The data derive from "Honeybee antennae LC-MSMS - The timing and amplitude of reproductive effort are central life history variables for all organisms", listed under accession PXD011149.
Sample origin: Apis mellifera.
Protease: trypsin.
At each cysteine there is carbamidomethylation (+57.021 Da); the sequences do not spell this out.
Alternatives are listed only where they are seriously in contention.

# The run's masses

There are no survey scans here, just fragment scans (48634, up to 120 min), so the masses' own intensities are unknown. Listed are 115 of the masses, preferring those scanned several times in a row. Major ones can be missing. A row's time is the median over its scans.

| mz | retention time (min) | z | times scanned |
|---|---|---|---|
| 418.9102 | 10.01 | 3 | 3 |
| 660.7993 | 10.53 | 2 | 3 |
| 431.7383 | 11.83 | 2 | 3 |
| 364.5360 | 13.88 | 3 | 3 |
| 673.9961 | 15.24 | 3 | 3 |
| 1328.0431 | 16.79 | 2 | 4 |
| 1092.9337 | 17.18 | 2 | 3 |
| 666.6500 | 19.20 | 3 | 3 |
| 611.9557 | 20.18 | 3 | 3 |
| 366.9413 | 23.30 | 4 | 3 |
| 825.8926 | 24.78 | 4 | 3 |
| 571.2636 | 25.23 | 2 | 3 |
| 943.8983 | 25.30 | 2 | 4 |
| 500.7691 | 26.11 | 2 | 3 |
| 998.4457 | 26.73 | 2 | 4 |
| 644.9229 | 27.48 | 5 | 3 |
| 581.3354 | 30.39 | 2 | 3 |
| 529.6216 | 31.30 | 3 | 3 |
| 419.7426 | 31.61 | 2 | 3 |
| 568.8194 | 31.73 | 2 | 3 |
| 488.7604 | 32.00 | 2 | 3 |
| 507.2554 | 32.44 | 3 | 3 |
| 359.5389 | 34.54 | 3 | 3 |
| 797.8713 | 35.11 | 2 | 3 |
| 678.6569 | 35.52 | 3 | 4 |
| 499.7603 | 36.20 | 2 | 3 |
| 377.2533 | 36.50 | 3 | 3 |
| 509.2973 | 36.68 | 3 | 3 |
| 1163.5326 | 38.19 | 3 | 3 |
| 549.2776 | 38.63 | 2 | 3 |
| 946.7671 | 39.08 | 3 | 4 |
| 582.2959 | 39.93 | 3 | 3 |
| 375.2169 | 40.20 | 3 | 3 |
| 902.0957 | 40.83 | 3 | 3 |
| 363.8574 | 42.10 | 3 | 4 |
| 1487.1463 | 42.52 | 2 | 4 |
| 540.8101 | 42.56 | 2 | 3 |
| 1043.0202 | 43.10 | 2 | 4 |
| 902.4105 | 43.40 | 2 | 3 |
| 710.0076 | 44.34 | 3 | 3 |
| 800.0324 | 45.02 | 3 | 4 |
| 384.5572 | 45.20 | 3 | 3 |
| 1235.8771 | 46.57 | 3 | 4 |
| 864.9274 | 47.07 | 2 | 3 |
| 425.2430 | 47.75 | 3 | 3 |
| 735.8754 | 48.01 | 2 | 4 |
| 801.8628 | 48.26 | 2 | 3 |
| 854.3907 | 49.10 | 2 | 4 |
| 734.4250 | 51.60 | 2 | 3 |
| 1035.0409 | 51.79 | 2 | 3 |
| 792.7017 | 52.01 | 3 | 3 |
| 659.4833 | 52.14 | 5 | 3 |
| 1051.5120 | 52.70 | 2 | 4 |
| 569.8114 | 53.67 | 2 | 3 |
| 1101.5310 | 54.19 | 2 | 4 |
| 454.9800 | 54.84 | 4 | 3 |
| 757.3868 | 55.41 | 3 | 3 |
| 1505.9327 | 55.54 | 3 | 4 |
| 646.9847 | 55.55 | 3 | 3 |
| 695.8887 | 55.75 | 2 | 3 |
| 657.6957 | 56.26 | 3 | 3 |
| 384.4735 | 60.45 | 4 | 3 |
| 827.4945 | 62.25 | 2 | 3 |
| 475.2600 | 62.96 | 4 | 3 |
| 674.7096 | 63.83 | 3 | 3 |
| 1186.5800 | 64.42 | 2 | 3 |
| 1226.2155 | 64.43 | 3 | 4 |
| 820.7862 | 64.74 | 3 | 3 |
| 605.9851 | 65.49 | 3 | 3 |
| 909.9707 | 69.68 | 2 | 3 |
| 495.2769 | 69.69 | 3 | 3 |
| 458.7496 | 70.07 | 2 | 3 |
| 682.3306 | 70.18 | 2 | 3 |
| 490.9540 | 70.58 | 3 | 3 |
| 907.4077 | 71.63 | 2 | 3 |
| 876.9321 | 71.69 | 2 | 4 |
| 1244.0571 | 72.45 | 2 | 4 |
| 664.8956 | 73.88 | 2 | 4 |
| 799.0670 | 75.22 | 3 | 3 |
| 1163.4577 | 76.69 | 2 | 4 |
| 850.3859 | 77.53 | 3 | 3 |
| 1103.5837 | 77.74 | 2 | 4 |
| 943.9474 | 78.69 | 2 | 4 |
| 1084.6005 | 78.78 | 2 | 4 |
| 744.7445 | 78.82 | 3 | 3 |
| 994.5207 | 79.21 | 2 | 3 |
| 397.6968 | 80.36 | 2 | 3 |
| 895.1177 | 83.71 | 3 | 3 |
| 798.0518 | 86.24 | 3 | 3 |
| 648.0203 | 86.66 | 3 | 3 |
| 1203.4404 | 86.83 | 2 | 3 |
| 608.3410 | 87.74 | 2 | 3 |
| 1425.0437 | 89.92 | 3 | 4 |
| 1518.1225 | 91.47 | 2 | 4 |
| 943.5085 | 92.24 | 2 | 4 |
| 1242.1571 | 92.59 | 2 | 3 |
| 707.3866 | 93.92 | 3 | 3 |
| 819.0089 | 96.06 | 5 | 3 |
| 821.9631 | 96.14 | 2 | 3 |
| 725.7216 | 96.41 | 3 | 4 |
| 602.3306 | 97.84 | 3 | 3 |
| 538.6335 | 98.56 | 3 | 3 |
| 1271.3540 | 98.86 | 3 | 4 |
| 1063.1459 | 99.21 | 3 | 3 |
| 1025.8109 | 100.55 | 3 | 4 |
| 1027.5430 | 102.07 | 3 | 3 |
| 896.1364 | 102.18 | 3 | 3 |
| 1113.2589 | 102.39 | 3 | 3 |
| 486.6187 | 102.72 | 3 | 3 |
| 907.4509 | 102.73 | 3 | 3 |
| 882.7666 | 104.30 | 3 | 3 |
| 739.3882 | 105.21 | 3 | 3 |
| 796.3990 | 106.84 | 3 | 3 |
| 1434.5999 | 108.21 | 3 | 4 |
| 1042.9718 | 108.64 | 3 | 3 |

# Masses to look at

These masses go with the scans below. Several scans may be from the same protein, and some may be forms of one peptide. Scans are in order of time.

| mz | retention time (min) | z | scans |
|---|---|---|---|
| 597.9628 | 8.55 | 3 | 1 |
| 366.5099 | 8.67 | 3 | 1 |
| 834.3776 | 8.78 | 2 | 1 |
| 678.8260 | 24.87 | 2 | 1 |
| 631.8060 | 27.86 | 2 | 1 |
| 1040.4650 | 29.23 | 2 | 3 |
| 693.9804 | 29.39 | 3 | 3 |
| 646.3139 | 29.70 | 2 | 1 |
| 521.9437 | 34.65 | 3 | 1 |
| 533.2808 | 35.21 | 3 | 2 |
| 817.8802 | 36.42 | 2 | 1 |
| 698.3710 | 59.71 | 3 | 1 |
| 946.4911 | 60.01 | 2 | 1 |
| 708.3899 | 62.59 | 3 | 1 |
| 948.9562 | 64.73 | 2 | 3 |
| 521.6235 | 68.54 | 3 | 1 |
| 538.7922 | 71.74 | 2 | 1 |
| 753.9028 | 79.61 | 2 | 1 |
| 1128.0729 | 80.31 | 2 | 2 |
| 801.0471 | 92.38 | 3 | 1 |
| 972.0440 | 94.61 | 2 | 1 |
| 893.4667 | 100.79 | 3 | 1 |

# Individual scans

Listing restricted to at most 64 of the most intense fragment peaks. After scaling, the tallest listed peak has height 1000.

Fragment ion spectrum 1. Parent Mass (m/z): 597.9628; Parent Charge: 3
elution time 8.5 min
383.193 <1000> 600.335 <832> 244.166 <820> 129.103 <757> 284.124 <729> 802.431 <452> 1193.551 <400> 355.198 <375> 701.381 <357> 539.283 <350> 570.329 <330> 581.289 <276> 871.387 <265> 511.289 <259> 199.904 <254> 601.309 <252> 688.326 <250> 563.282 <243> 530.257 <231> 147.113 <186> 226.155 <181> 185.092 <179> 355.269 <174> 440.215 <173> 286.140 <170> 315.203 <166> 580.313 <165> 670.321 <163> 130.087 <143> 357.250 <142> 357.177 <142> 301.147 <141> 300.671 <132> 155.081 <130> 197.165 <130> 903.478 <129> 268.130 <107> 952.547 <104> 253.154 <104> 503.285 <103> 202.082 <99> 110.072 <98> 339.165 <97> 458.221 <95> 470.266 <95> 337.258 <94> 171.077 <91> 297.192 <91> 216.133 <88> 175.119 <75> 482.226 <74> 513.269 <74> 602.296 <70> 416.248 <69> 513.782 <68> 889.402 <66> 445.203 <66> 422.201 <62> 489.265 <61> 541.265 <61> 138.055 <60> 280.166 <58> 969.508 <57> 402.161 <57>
Rank 1: KADGSAASNSTTTPSTAPK
How sure: confident
Next best: -
Peak annotations:
* 129.10 = y1-H2O
* 130.09 = y1-NH3
* 147.11 = y1
* 226.16 = y2-H2O
* 244.17 = y2
* 268.13 = internal-TPS-H2O
* 286.14 = internal-TPS
* 297.19 = y3-H2O
* 300.67 = y6 2+
* 301.15 = b7 2+
* 315.20 = y3
* 357.18 = internal-PSTA
* 416.25 = y4
* 445.20 = b10 2+
* 503.29 = y5
* 530.26 = b6
* 600.34 = y6
* 670.32 = b8-H2O
* 688.33 = b8
* 701.38 = y7
* 802.43 = y8
* 871.39 = b10-H2O
* 889.40 = b10
* 903.48 = y9

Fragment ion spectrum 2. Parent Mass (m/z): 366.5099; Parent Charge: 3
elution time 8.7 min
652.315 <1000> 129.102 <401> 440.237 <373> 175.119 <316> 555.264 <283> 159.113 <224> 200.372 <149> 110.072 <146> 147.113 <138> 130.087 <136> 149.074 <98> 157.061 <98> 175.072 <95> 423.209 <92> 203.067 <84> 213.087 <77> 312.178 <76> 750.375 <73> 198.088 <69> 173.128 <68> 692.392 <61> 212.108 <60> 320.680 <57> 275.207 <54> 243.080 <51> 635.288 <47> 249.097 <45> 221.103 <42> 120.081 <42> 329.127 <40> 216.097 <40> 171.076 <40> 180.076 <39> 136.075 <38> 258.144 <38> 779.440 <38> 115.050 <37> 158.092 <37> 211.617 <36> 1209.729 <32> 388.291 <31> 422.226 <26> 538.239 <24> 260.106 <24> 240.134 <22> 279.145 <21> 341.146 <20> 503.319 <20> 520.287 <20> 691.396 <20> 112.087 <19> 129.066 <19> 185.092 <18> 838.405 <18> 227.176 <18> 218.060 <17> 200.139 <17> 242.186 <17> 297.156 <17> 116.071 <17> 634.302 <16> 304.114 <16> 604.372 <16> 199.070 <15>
Rank 1: MQSVPDQHR
How sure: confident
Next best: -
Peak annotations:
* 110.07 = immonium H
* 112.09 = immonium R-NH3
* 158.09 = y1-NH3
* 175.12 = y1
* 185.09 = internal-PD-CO
* 198.09 = internal-QS-H2O
* 212.11 = y3-NH3 2+
* 213.09 = internal-PD
* 216.10 = internal-QS
* 243.08 = b2-NH3
* 260.11 = b2
* 312.18 = y2
* 329.13 = b3-H2O
* 341.15 = internal-PDQ
* 422.23 = y3-H2O
* 423.21 = y3-NH3
* 440.24 = y3
* 538.24 = y4-NH3
* 555.26 = y4
* 634.30 = y5-H2O
* 635.29 = y5-NH3
* 652.32 = y5

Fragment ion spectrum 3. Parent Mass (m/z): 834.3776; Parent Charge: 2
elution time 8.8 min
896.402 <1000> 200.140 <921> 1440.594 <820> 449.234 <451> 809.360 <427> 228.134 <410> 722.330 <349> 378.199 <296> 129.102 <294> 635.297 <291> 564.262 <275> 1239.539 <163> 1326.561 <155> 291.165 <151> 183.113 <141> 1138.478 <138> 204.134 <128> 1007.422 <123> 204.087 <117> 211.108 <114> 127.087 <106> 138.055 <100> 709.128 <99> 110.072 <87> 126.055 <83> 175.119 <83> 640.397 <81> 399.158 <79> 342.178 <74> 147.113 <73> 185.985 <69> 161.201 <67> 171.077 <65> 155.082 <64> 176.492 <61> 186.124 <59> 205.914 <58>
Rank 1: NLGGSTNQSSSADASSGK
How sure: confident
Next best: -
Peak annotations:
* 129.10 = y1-H2O
* 147.11 = y1
* 186.12 = y2-H2O
* 200.14 = a2
* 204.13 = y2
* 211.11 = b2-NH3
* 228.13 = b2
* 291.17 = y3
* 342.18 = b4
* 378.20 = y4
* 449.23 = y5
* 564.26 = y6
* 635.30 = y7
* 722.33 = y8
* 809.36 = y9
* 896.40 = y10
* 1007.42 = y11-NH3
* 1138.48 = y12
* 1239.54 = y13
* 1326.56 = y14

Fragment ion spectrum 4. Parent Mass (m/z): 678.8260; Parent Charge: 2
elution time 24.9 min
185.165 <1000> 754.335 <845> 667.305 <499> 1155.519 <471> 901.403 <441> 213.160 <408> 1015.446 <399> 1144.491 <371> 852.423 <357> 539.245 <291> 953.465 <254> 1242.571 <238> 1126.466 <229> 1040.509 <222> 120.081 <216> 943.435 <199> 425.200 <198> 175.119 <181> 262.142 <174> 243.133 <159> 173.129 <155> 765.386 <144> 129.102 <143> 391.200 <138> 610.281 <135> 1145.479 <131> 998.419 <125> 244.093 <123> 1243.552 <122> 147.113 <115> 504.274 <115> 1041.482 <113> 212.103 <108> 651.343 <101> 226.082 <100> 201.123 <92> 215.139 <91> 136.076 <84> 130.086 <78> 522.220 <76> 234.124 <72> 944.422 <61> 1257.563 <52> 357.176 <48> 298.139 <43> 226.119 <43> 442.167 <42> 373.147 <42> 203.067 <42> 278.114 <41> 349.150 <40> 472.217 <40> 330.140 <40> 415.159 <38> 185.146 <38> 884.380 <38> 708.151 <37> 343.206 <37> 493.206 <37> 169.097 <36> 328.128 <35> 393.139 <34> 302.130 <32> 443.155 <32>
Rank 1: VLENFSGANYDK
How sure: confident
Next best: -
Peak annotations:
* 120.08 = immonium F
* 129.10 = y1-H2O
* 130.09 = y1-NH3
* 136.08 = immonium Y
* 147.11 = y1
* 185.17 = a2
* 213.16 = b2
* 215.14 = internal-LE-CO
* 226.08 = internal-EN-H2O
* 243.13 = internal-LE
* 244.09 = internal-EN
* 262.14 = y2
* 278.11 = internal-NY
* 330.14 = internal-SGAN
* 349.15 = internal-NFS
* 357.18 = internal-LEN
* 393.14 = internal-NYD
* 425.20 = y3
* 522.22 = y4-NH3
* 539.25 = y4
* 610.28 = y5
* 667.31 = y6
* 754.34 = y7
* 884.38 = y8-NH3
* 901.40 = y8
* 998.42 = y9-NH3
* 1015.45 = y9
* 1126.47 = y10-H2O
* 1144.49 = y10
* 1257.56 = y11

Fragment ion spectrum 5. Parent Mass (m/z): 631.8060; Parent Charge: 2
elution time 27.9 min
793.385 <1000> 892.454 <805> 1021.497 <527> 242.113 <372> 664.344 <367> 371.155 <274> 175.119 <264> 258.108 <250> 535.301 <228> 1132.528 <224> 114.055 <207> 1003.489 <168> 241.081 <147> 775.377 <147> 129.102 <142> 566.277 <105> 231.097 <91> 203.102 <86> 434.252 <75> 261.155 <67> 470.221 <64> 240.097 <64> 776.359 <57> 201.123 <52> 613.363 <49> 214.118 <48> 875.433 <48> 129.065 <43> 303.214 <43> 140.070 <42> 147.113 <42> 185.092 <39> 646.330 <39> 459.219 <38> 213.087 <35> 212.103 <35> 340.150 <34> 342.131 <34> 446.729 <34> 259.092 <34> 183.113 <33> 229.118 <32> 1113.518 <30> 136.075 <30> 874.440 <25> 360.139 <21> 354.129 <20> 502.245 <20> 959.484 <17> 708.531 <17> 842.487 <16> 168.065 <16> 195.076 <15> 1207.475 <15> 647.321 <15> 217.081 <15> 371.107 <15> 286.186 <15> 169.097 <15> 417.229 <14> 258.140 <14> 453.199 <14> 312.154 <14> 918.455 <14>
Rank 1: [+42.0106]-AQEVEETMKR
How sure: confident
Next best: -
Peak annotations:
* 114.06 = b1
* 175.12 = y1
* 201.12 = internal-EV-CO
* 203.10 = internal-ET-CO
* 213.09 = internal-ET-H2O
* 214.12 = a2
* 229.12 = internal-EV
* 231.10 = internal-ET
* 240.10 = internal-QE-H2O
* 241.08 = internal-EE-H2O
* 242.11 = b2
* 258.11 = internal-QE
* 259.09 = internal-EE
* 286.19 = y2-NH3
* 303.21 = y2
* 342.13 = internal-EET-H2O
* 354.13 = b3-NH3
* 360.14 = internal-EET
* 371.16 = b3
* 417.23 = y3-NH3
* 434.25 = y3
* 446.73 = y7 2+
* 453.20 = b4-NH3
* 470.22 = b4
* 502.25 = y8-H2O 2+
* 535.30 = y4
* 566.28 = y9-H2O 2+
* 646.33 = y5-H2O
* 647.32 = y5-NH3
* 664.34 = y5
* 775.38 = y6-H2O
* 776.36 = y6-NH3
* 793.39 = y6
* 874.44 = y7-H2O
* 875.43 = y7-NH3
* 892.45 = y7
* 1003.49 = y8-H2O
* 1021.50 = y8
* 1132.53 = y9-NH3

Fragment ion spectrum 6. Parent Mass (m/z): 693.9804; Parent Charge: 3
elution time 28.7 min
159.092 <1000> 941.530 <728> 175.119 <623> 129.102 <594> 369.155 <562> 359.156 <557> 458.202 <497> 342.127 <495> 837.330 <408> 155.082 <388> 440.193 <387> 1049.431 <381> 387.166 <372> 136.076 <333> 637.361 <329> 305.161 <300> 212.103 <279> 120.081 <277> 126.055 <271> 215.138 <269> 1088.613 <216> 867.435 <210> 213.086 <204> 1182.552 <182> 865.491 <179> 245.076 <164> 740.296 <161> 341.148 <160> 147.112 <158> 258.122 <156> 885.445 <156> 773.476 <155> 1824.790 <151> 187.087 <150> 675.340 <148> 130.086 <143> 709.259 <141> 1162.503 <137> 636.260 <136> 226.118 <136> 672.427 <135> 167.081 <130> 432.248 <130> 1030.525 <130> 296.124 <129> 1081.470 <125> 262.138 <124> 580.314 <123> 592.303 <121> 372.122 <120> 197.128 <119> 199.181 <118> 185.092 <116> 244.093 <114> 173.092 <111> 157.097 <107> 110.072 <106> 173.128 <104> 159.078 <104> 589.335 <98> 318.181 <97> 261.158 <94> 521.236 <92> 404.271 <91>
Rank 1: EAWAIGKEPPPNDDSNPNE
How sure: possible
Next best: -
Peak annotations:
* 159.09 = immonium W
* 173.09 = a2
* 244.09 = y2-H2O
* 245.08 = y2-NH3
* 341.15 = y3-H2O
* 342.13 = y3-NH3
* 359.16 = y3
* 369.16 = b3-H2O
* 387.17 = b3
* 440.19 = b4-H2O
* 458.20 = b4
* 521.24 = internal-PPPND
* 636.26 = internal-PPPNDD
* 867.44 = b8-H2O
* 885.45 = b8

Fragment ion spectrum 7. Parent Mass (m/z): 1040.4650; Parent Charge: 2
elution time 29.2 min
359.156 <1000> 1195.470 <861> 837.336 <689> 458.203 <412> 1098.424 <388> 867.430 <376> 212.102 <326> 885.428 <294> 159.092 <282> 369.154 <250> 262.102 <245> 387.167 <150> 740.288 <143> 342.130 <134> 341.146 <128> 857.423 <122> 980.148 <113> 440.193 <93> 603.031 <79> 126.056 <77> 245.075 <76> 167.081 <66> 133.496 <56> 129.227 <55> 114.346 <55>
Rank 1: EAWAIGKEPPPNDDSNPNE
How sure: probable
Next best: -
Peak annotations:
* 159.09 = immonium W
* 212.10 = internal-PN
* 245.08 = y2-NH3
* 262.10 = y2
* 341.15 = y3-H2O
* 342.13 = y3-NH3
* 359.16 = y3
* 369.15 = b3-H2O
* 387.17 = b3
* 440.19 = b4-H2O
* 458.20 = b4
* 867.43 = b8-H2O
* 1098.42 = y10
* 1195.47 = y11

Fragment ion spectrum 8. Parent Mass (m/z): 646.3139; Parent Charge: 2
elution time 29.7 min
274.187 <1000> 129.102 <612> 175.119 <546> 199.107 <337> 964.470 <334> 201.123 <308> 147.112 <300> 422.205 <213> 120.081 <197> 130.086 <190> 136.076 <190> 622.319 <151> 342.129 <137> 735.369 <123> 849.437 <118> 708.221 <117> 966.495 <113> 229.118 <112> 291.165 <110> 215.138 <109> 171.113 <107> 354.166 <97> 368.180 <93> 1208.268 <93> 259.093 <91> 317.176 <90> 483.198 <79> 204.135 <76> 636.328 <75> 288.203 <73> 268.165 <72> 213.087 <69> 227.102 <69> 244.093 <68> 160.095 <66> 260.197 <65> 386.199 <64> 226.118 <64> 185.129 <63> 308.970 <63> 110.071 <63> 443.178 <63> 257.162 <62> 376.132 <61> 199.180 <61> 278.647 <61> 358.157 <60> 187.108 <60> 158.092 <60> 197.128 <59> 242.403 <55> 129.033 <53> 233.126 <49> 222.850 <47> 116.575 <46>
Rank 1: TPEDVQSIMSGK
How sure: confident
Next best: -
Peak annotations:
* 129.10 = y1-H2O
* 130.09 = y1-NH3
* 147.11 = y1
* 171.11 = a2
* 187.11 = y2-NH3
* 199.11 = b2
* 204.14 = y2
* 291.17 = y3
* 342.13 = internal-PED
* 422.21 = y4
* 443.18 = b4
* 622.32 = y6
* 849.44 = y8
* 964.47 = y9

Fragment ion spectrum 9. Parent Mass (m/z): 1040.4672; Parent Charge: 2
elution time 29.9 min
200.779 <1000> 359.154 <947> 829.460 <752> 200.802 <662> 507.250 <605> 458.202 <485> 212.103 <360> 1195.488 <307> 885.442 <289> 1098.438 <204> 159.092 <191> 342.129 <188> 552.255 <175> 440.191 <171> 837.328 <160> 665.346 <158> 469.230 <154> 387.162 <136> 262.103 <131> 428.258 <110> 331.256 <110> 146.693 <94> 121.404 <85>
Same precursor as scan 7. The peaks in common include that scan's b3, b4, y2, y3, y10 and y11.
Rank 1: EAWAIGKEPPPNDDSNPNE
How sure: probable
Next best: -
Peak annotations:
* 159.09 = immonium W
* 212.10 = internal-PN
* 262.10 = y2
* 342.13 = y3-NH3
* 359.15 = y3
* 387.16 = b3
* 440.19 = b4-H2O
* 458.20 = b4
* 885.44 = b8
* 1098.44 = y10
* 1195.49 = y11

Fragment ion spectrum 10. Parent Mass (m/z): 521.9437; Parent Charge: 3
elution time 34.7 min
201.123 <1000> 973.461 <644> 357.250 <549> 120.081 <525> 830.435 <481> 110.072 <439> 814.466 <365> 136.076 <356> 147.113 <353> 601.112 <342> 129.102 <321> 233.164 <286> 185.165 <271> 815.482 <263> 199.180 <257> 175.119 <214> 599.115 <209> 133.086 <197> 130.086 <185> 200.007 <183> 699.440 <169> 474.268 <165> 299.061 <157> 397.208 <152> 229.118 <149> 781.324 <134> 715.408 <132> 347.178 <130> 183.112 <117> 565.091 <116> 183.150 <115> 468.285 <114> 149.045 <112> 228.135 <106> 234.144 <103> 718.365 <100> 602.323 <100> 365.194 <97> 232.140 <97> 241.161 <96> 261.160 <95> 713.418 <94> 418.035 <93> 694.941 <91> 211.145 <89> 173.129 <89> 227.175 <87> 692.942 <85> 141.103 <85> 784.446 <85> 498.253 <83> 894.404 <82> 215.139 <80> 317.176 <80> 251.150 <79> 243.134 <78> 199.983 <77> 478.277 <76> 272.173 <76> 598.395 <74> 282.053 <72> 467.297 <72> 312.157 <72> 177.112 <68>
Rank 1: LLNLHPNTYTYSK
How sure: confident
Next best: -
Peak annotations:
* 110.07 = immonium H
* 129.10 = y1-H2O
* 130.09 = y1-NH3
* 136.08 = immonium Y
* 147.11 = y1
* 199.18 = a2
* 227.18 = b2
* 234.14 = y2
* 365.19 = internal-NLH
* 397.21 = y3
* 478.28 = internal-LNLH
* 498.25 = y4
* 784.45 = b7-H2O
* 973.46 = y8

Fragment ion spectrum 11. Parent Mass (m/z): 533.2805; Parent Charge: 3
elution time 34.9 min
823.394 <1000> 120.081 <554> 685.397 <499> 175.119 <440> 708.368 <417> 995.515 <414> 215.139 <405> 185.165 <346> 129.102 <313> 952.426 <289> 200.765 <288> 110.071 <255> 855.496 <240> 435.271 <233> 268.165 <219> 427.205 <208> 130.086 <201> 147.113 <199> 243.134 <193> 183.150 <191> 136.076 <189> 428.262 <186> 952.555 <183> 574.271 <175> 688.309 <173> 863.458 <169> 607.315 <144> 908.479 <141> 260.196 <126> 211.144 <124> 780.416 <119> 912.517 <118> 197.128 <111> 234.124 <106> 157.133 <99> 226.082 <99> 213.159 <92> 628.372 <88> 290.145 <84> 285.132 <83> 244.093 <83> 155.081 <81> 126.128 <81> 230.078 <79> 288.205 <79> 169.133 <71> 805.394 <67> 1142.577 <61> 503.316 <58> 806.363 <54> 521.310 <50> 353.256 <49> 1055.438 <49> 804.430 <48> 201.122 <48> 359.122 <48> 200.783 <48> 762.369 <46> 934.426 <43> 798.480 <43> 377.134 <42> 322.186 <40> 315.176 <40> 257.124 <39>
Against scan 4, this peptide measures about 241.18 Da heavier. The peaks in common include scan 4's b2 and y1. Moved by the same mass: scan 4's y2 to 503.32 (y4 here), y4 to 780.42 (y6 here), y6 to 908.48 (y8 here), y7 to 995.52 (y9 here), y8 to 1142.58 (y10 here).
Rank 1: VLENFSGANYDKLK
How sure: confident
Next best: -
Peak annotations:
* 120.08 = immonium F
* 129.10 = y1-H2O
* 130.09 = y1-NH3
* 136.08 = immonium Y
* 147.11 = y1
* 185.17 = a2
* 213.16 = b2
* 260.20 = y2
* 503.32 = y4
* 780.42 = y6
* 908.48 = y8
* 995.52 = y9
* 1142.58 = y10

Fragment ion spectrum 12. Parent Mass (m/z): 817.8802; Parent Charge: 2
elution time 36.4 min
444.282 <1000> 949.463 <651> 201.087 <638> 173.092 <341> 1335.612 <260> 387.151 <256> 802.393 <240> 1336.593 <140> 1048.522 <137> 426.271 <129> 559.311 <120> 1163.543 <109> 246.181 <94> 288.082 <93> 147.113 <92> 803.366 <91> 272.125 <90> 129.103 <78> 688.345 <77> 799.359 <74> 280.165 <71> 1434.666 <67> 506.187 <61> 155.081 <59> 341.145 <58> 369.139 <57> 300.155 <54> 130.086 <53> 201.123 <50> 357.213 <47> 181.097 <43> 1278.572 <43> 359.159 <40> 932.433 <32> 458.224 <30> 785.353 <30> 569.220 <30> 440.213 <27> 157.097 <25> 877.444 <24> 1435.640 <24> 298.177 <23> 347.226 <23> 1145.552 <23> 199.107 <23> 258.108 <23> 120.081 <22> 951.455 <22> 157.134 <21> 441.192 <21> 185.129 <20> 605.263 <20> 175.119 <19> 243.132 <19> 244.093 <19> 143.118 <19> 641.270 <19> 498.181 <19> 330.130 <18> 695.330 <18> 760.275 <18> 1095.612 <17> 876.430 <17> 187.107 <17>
Rank 1: AEVGDDVFNEDPTVK
How sure: confident
Next best: -
Peak annotations:
* 120.08 = immonium F
* 129.10 = y1-H2O
* 130.09 = y1-NH3
* 147.11 = y1
* 157.10 = internal-VG
* 173.09 = a2
* 181.10 = internal-PT-H2O
* 199.11 = internal-PT
* 201.09 = b2
* 201.12 = internal-TV
* 244.09 = internal-NE
* 246.18 = y2
* 272.13 = internal-VGD
* 280.17 = internal-PTV-H2O
* 288.08 = internal-GDD
* 298.18 = internal-PTV
* 300.16 = b3
* 330.13 = internal-DDV
* 347.23 = y3
* 387.15 = internal-VGDD
* 426.27 = y4-H2O
* 444.28 = y4
* 506.19 = internal-FNED
* 559.31 = y5
* 569.22 = b6-H2O
* 688.35 = y6
* 785.35 = y7-NH3
* 802.39 = y7
* 932.43 = y8-NH3
* 949.46 = y8
* 1048.52 = y9
* 1145.55 = y10-H2O
* 1163.54 = y10
* 1278.57 = y11
* 1335.61 = y12
* 1434.67 = y13

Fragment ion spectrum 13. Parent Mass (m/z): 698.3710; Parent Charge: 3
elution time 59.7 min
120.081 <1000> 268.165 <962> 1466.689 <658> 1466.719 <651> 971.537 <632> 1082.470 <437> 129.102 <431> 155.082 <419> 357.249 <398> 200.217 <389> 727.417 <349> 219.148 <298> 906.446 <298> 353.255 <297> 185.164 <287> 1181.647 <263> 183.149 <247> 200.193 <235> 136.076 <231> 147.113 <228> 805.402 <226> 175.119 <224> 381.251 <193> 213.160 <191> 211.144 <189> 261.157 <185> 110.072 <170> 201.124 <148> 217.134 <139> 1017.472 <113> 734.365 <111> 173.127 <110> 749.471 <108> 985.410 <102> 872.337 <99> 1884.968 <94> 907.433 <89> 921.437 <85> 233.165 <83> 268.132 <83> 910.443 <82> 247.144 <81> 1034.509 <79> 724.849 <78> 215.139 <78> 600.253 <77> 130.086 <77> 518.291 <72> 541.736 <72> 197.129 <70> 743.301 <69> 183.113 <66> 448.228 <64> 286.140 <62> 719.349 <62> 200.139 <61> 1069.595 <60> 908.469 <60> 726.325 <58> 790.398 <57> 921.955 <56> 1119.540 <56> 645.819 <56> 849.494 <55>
Rank 1: VFPGLLPSTFQTATDKENK
How sure: confident
Next best: -
Peak annotations:
* 120.08 = immonium F
* 129.10 = y1-H2O
* 130.09 = y1-NH3
* 147.11 = y1
* 219.15 = a2
* 247.14 = b2
* 261.16 = y2
* 268.17 = internal-PGL
* 286.14 = internal-PST
* 381.25 = internal-PGLL
* 518.29 = y4
* 724.85 = y13-H2O 2+
* 734.37 = y6
* 790.40 = y14 2+
* 805.40 = y7
* 906.45 = y8
* 908.47 = b17-NH3 2+
* 1017.47 = y9-NH3
* 1034.51 = y9
* 1466.72 = y13

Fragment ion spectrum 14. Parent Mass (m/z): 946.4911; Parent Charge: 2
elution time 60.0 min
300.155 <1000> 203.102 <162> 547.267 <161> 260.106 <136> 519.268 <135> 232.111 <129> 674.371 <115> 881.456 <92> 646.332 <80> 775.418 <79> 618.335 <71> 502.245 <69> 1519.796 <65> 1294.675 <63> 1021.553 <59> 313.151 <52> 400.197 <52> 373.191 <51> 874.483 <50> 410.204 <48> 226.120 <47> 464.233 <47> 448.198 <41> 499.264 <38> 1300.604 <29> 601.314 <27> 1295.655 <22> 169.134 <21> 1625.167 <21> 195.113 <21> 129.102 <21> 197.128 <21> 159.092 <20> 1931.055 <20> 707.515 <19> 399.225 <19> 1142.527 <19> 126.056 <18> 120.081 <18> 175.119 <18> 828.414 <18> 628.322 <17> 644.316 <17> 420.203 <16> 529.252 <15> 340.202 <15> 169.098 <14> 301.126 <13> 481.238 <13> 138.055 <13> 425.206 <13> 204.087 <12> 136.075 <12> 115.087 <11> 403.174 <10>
Rank 1: CVLPQSSVFVTPISTEK
How sure: probable
Next best: -
Peak annotations:
* 120.08 = immonium F
* 129.10 = y1-H2O
* 232.11 = a2
* 260.11 = b2
* 313.15 = internal-PQS
* 373.19 = b3
* 399.23 = internal-TPIS
* 464.23 = y4
* 674.37 = y6
* 775.42 = y7
* 874.48 = y8
* 1021.55 = y9
* 1294.68 = y12
* 1519.80 = y14

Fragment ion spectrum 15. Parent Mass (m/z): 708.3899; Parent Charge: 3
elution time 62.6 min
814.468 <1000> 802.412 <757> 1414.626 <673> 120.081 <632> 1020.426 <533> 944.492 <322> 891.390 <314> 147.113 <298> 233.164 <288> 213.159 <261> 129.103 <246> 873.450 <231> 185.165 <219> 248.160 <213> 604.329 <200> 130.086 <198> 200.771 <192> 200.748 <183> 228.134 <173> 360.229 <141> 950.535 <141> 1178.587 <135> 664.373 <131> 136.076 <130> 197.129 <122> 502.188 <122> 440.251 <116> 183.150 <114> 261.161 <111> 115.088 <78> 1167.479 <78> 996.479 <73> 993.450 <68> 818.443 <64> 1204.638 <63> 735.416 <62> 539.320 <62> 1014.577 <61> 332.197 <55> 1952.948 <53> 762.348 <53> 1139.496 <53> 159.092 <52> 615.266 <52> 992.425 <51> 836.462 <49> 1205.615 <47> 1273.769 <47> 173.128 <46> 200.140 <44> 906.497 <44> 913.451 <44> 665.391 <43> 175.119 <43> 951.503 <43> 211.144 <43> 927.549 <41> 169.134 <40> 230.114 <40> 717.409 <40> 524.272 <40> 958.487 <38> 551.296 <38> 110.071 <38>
Rank 1: VQVSHIATCISLPLTQVEK
How sure: confident
Next best: -
Peak annotations:
* 110.07 = immonium H
* 129.10 = y1-H2O
* 130.09 = y1-NH3
* 147.11 = y1
* 200.14 = a2
* 228.13 = b2
* 440.25 = internal-PLTQ
* 539.32 = internal-PLTQV
* 551.30 = b5
* 604.33 = y5
* 664.37 = b6
* 717.41 = y6
* 735.42 = b7
* 814.47 = y7
* 818.44 = b8-H2O
* 836.46 = b8
* 927.55 = y8
* 996.48 = b9
* 1014.58 = y9
* 1178.59 = b11-H2O

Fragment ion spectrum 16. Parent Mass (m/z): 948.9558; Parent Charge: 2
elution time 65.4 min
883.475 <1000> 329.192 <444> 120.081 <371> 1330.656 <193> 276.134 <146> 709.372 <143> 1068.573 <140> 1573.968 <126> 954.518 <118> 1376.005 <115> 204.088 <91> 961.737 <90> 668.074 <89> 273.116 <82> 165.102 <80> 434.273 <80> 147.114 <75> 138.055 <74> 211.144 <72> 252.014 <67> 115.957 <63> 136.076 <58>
Rank 1: FQQYFDNAPLMNVPGR
How sure: probable
Next best: -
Peak annotations:
* 120.08 = immonium F
* 136.08 = immonium Y
* 211.14 = internal-PL
* 276.13 = b2
* 329.19 = y3
* 883.48 = y8
* 954.52 = y9
* 1330.66 = y12

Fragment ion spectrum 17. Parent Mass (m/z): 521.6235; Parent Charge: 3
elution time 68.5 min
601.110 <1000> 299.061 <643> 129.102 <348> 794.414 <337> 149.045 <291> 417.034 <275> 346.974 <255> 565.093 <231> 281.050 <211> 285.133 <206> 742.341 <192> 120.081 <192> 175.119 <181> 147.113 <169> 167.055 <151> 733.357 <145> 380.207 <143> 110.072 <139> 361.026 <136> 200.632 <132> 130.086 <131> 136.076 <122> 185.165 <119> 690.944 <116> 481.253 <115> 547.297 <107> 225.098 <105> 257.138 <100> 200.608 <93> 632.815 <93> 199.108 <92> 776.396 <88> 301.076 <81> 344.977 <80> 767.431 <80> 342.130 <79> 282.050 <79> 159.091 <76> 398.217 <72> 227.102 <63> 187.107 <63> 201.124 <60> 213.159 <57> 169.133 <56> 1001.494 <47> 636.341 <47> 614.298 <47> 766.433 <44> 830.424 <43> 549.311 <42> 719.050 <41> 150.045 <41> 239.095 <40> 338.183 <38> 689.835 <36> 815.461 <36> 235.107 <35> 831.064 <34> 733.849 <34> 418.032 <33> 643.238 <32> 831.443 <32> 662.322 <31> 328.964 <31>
Rank 1: VLDVQTLGTSNFLR
How sure: probable
Next best: -
Peak annotations:
* 120.08 = immonium F
* 175.12 = y1
* 185.17 = a2
* 213.16 = b2
* 549.31 = y4
* 636.34 = y5
* 776.40 = y7-H2O
* 794.41 = y7

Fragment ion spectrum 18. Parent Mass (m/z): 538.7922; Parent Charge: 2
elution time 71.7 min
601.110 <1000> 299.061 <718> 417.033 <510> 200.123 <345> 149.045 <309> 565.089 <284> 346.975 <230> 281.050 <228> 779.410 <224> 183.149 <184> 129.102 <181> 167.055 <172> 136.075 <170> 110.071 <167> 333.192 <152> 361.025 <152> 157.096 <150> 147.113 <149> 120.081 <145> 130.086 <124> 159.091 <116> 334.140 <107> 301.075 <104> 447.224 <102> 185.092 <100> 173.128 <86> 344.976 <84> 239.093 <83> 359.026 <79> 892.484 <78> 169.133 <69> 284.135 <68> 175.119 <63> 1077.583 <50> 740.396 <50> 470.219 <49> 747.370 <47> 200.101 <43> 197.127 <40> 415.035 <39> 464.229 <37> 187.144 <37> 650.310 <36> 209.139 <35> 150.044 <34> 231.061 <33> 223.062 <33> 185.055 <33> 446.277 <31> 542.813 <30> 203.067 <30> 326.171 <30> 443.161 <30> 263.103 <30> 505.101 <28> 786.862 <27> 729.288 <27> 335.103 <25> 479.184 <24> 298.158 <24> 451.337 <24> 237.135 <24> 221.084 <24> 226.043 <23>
Rank 1: SPIDFALWK
How sure: confident
Next best: -
Peak annotations:
* 120.08 = immonium F
* 129.10 = y1-H2O
* 130.09 = y1-NH3
* 147.11 = y1
* 157.10 = a2
* 159.09 = immonium W
* 185.09 = b2
* 333.19 = y2
* 446.28 = y3
* 779.41 = y6
* 892.48 = y7

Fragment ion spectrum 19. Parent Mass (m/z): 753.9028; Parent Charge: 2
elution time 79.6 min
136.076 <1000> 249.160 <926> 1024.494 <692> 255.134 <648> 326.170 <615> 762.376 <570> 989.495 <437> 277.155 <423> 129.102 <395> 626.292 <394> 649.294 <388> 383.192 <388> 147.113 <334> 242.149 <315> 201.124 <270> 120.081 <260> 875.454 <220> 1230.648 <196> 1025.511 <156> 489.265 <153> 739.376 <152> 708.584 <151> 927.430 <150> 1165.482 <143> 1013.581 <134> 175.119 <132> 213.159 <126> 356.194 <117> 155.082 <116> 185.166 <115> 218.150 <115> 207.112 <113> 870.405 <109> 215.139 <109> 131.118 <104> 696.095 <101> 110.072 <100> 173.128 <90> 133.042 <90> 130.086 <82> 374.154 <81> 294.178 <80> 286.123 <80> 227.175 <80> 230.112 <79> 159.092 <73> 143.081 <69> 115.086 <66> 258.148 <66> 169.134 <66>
Rank 1: YILQNILCNVEK
How sure: confident
Next best: -
Peak annotations:
* 129.10 = y1-H2O
* 130.09 = y1-NH3
* 133.04 = immonium C(cam)
* 136.08 = immonium Y
* 147.11 = y1
* 227.18 = internal-IL
* 242.15 = internal-LQ
* 249.16 = a2
* 258.15 = y2-H2O
* 277.16 = b2
* 356.19 = internal-LQN
* 489.27 = y4
* 649.29 = y5
* 762.38 = y6
* 875.45 = y7
* 989.50 = y8
* 1230.65 = y10

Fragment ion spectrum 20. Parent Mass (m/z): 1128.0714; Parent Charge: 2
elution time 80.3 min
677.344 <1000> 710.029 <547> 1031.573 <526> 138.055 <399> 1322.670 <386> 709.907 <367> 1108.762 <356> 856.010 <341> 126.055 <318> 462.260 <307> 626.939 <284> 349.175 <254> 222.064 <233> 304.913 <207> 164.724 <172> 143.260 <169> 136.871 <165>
Rank 1: STLDNTTTVQYAGLISQLSDK
How sure: probable
Next best: -
Peak annotations:
* 349.18 = y3
* 462.26 = y4
* 677.34 = y6
* 1031.57 = y10
* 1322.67 = y12

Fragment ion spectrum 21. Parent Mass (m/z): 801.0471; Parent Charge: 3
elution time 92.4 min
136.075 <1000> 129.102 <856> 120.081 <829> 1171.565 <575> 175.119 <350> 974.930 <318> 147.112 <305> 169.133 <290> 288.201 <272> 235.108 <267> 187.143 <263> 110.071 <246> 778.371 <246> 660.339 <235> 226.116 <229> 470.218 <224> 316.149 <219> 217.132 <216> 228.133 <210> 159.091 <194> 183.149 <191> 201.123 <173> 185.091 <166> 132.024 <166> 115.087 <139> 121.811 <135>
Rank 1: none found

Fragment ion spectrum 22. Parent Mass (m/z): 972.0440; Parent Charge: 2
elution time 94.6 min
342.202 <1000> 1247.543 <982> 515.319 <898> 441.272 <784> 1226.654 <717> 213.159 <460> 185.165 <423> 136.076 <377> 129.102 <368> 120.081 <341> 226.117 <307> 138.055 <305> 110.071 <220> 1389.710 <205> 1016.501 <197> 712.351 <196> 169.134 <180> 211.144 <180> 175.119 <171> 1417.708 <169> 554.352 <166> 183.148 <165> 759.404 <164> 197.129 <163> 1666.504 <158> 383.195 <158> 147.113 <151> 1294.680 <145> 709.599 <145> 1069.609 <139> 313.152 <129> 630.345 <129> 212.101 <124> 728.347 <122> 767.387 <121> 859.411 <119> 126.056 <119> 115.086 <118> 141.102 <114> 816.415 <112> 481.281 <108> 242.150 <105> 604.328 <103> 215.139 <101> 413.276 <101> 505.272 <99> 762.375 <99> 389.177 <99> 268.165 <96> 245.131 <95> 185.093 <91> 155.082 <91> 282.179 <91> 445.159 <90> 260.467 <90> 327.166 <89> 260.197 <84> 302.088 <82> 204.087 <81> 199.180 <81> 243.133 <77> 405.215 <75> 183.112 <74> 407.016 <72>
Rank 1: VIEVIYPLGDITDPITGK
How sure: probable
Next best: -
Peak annotations:
* 129.10 = y1-H2O
* 136.08 = immonium Y
* 147.11 = y1
* 185.17 = a2
* 213.16 = b2
* 268.17 = internal-PLG
* 342.20 = b3
* 383.20 = internal-PLGD
* 413.28 = a4
* 441.27 = b4
* 515.32 = y5
* 554.35 = b5
* 630.35 = y6
* 1226.65 = y12
* 1389.71 = y13

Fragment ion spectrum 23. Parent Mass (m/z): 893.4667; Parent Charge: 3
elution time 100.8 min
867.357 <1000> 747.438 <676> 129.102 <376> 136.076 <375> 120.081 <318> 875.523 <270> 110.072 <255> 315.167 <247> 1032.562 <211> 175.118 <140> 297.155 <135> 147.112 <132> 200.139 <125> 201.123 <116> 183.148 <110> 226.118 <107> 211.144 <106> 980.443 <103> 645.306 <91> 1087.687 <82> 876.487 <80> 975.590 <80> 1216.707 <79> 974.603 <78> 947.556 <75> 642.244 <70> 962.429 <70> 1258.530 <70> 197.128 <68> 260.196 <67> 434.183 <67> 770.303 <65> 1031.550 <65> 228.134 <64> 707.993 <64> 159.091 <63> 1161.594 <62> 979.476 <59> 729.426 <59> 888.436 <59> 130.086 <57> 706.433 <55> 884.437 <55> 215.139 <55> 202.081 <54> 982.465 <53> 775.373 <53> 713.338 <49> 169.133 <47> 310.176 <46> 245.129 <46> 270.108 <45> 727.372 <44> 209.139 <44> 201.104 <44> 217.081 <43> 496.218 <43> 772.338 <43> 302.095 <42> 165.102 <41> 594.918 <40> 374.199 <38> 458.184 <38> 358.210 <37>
Rank 1: ISNLSESTTDADLDELVKPFGSVLK
How sure: probable
Next best: -
Peak annotations:
* 120.08 = immonium F
* 129.10 = y1-H2O
* 130.09 = y1-NH3
* 147.11 = y1
* 201.12 = b2
* 215.14 = y4-NH3 2+
* 260.20 = y2
* 297.16 = b3-H2O
* 302.10 = internal-DAD
* 315.17 = b3
* 713.34 = b7-H2O
* 729.43 = y7-H2O
* 747.44 = y7
* 875.52 = y8
* 974.60 = y9
* 1087.69 = y10

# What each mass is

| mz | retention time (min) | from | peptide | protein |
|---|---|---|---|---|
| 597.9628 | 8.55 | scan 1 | KADGSAASNSTTTPSTAPK | RNA helicase (A0A7M7M1B8) |
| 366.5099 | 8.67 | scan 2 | MQSVPDQHR | Mitochondrial proton/calcium exchanger protein (A0A7M7TFS3) |
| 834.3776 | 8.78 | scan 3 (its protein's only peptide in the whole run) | NLGGSTNQSSSADASSGK | Protein tramtrack, alpha isoform isoform X1 (A0A7M7MK64) (rests on one peptide) |
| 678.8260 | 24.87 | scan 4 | VLENFSGANYDK | Thioredoxin (A0A7M7GAL3) |
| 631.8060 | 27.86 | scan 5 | [+42.0106]-AQEVEETMKR | Dynein light chain roadblock (A0A7M7IH63) |
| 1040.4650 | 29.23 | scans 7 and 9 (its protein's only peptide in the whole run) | EAWAIGKEPPPNDDSNPNE | Succinate dehydrogenase [ubiquinone] cytochrome b small subunit (A0A7M7FYR6) (rests on one peptide) |
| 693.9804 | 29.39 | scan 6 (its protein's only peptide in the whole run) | EAWAIGKEPPPNDDSNPNE (uncertain) | Succinate dehydrogenase [ubiquinone] cytochrome b small subunit (A0A7M7FYR6), if the peptide is right (rests on one peptide) |
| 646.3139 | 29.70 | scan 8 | TPEDVQSIMSGK | 26S proteasome non-ATPase regulatory subunit 11 (A0A7M7GJD5) |
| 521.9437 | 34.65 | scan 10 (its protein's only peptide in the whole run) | LLNLHPNTYTYSK | Fatty acyl-CoA reductase (A0A7M7GZ98) (rests on one peptide) |
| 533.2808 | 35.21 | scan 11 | VLENFSGANYDKLK | Thioredoxin (A0A7M7GAL3) |
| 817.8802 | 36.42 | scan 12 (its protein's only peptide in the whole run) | AEVGDDVFNEDPTVK | Probable low-specificity L-threonine aldolase 2 (A0A7M7MMN3) (rests on one peptide) |
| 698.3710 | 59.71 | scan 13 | VFPGLLPSTFQTATDKENK | Mitochondrial proton/calcium exchanger protein (A0A7M7TFS3) |
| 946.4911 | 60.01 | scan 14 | CVLPQSSVFVTPISTEK | Mitochondrial proton/calcium exchanger protein (A0A7M7TFS3) |
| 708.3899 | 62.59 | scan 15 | VQVSHIATCISLPLTQVEK | 26S proteasome non-ATPase regulatory subunit 11 (A0A7M7GJD5) |
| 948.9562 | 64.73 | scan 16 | FQQYFDNAPLMNVPGR | RNA helicase (A0A7M7M1B8) |
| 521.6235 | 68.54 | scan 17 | VLDVQTLGTSNFLR | Mitochondrial proton/calcium exchanger protein (A0A7M7TFS3) |
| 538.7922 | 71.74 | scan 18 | SPIDFALWK | Cysteine--tRNA ligase, cytoplasmic (A0A7M7R6Y6) |
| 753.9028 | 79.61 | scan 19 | YILQNILCNVEK | Cysteine--tRNA ligase, cytoplasmic (A0A7M7R6Y6) |
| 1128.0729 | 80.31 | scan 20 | STLDNTTTVQYAGLISQLSDK | Dynein light chain roadblock (A0A7M7IH63) |
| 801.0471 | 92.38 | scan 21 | unlabelled | - |
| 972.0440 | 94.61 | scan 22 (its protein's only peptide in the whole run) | VIEVIYPLGDITDPITGK | 28S ribosomal protein S17, mitochondrial (A0A7M7RAE9) (rests on one peptide) |
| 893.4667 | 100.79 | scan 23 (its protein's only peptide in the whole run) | ISNLSESTTDADLDELVKPFGSVLK | Eukaryotic translation initiation factor 3 subunit G (A0A7M7R2L8) (rests on one peptide) |

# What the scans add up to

- Scans 1 and 16: 2 peptides of RNA helicase (LOC551824, A0A7M7M1B8). These scans cover residues 16-34 and 222-237 of its 718 residues.
- Scans 2, 13, 14 and 17: 4 peptides of Mitochondrial proton/calcium exchanger protein (551843, A0A7M7TFS3). These scans cover residues 204-222, 305-318, 601-609 and 692-708 of its 773 residues.
- Scans 4 and 11: 2 peptides of Thioredoxin (409451, A0A7M7GAL3). These scans cover residues 85-98 of its 105 residues.
- Scans 5 and 20: 2 peptides of Dynein light chain roadblock (726176, A0A7M7IH63). These scans cover residues 2-11 and 33-53 of its 97 residues.
- Scans 8 and 15: 2 peptides of 26S proteasome non-ATPase regulatory subunit 11 (408397, A0A7M7GJD5). These scans cover residues 264-275 and 346-364 of its 423 residues.
- Scans 18 and 19: 2 peptides of Cysteine--tRNA ligase, cytoplasmic (411167, A0A7M7R6Y6). These scans cover residues 141-152 and 304-312 of its 729 residues.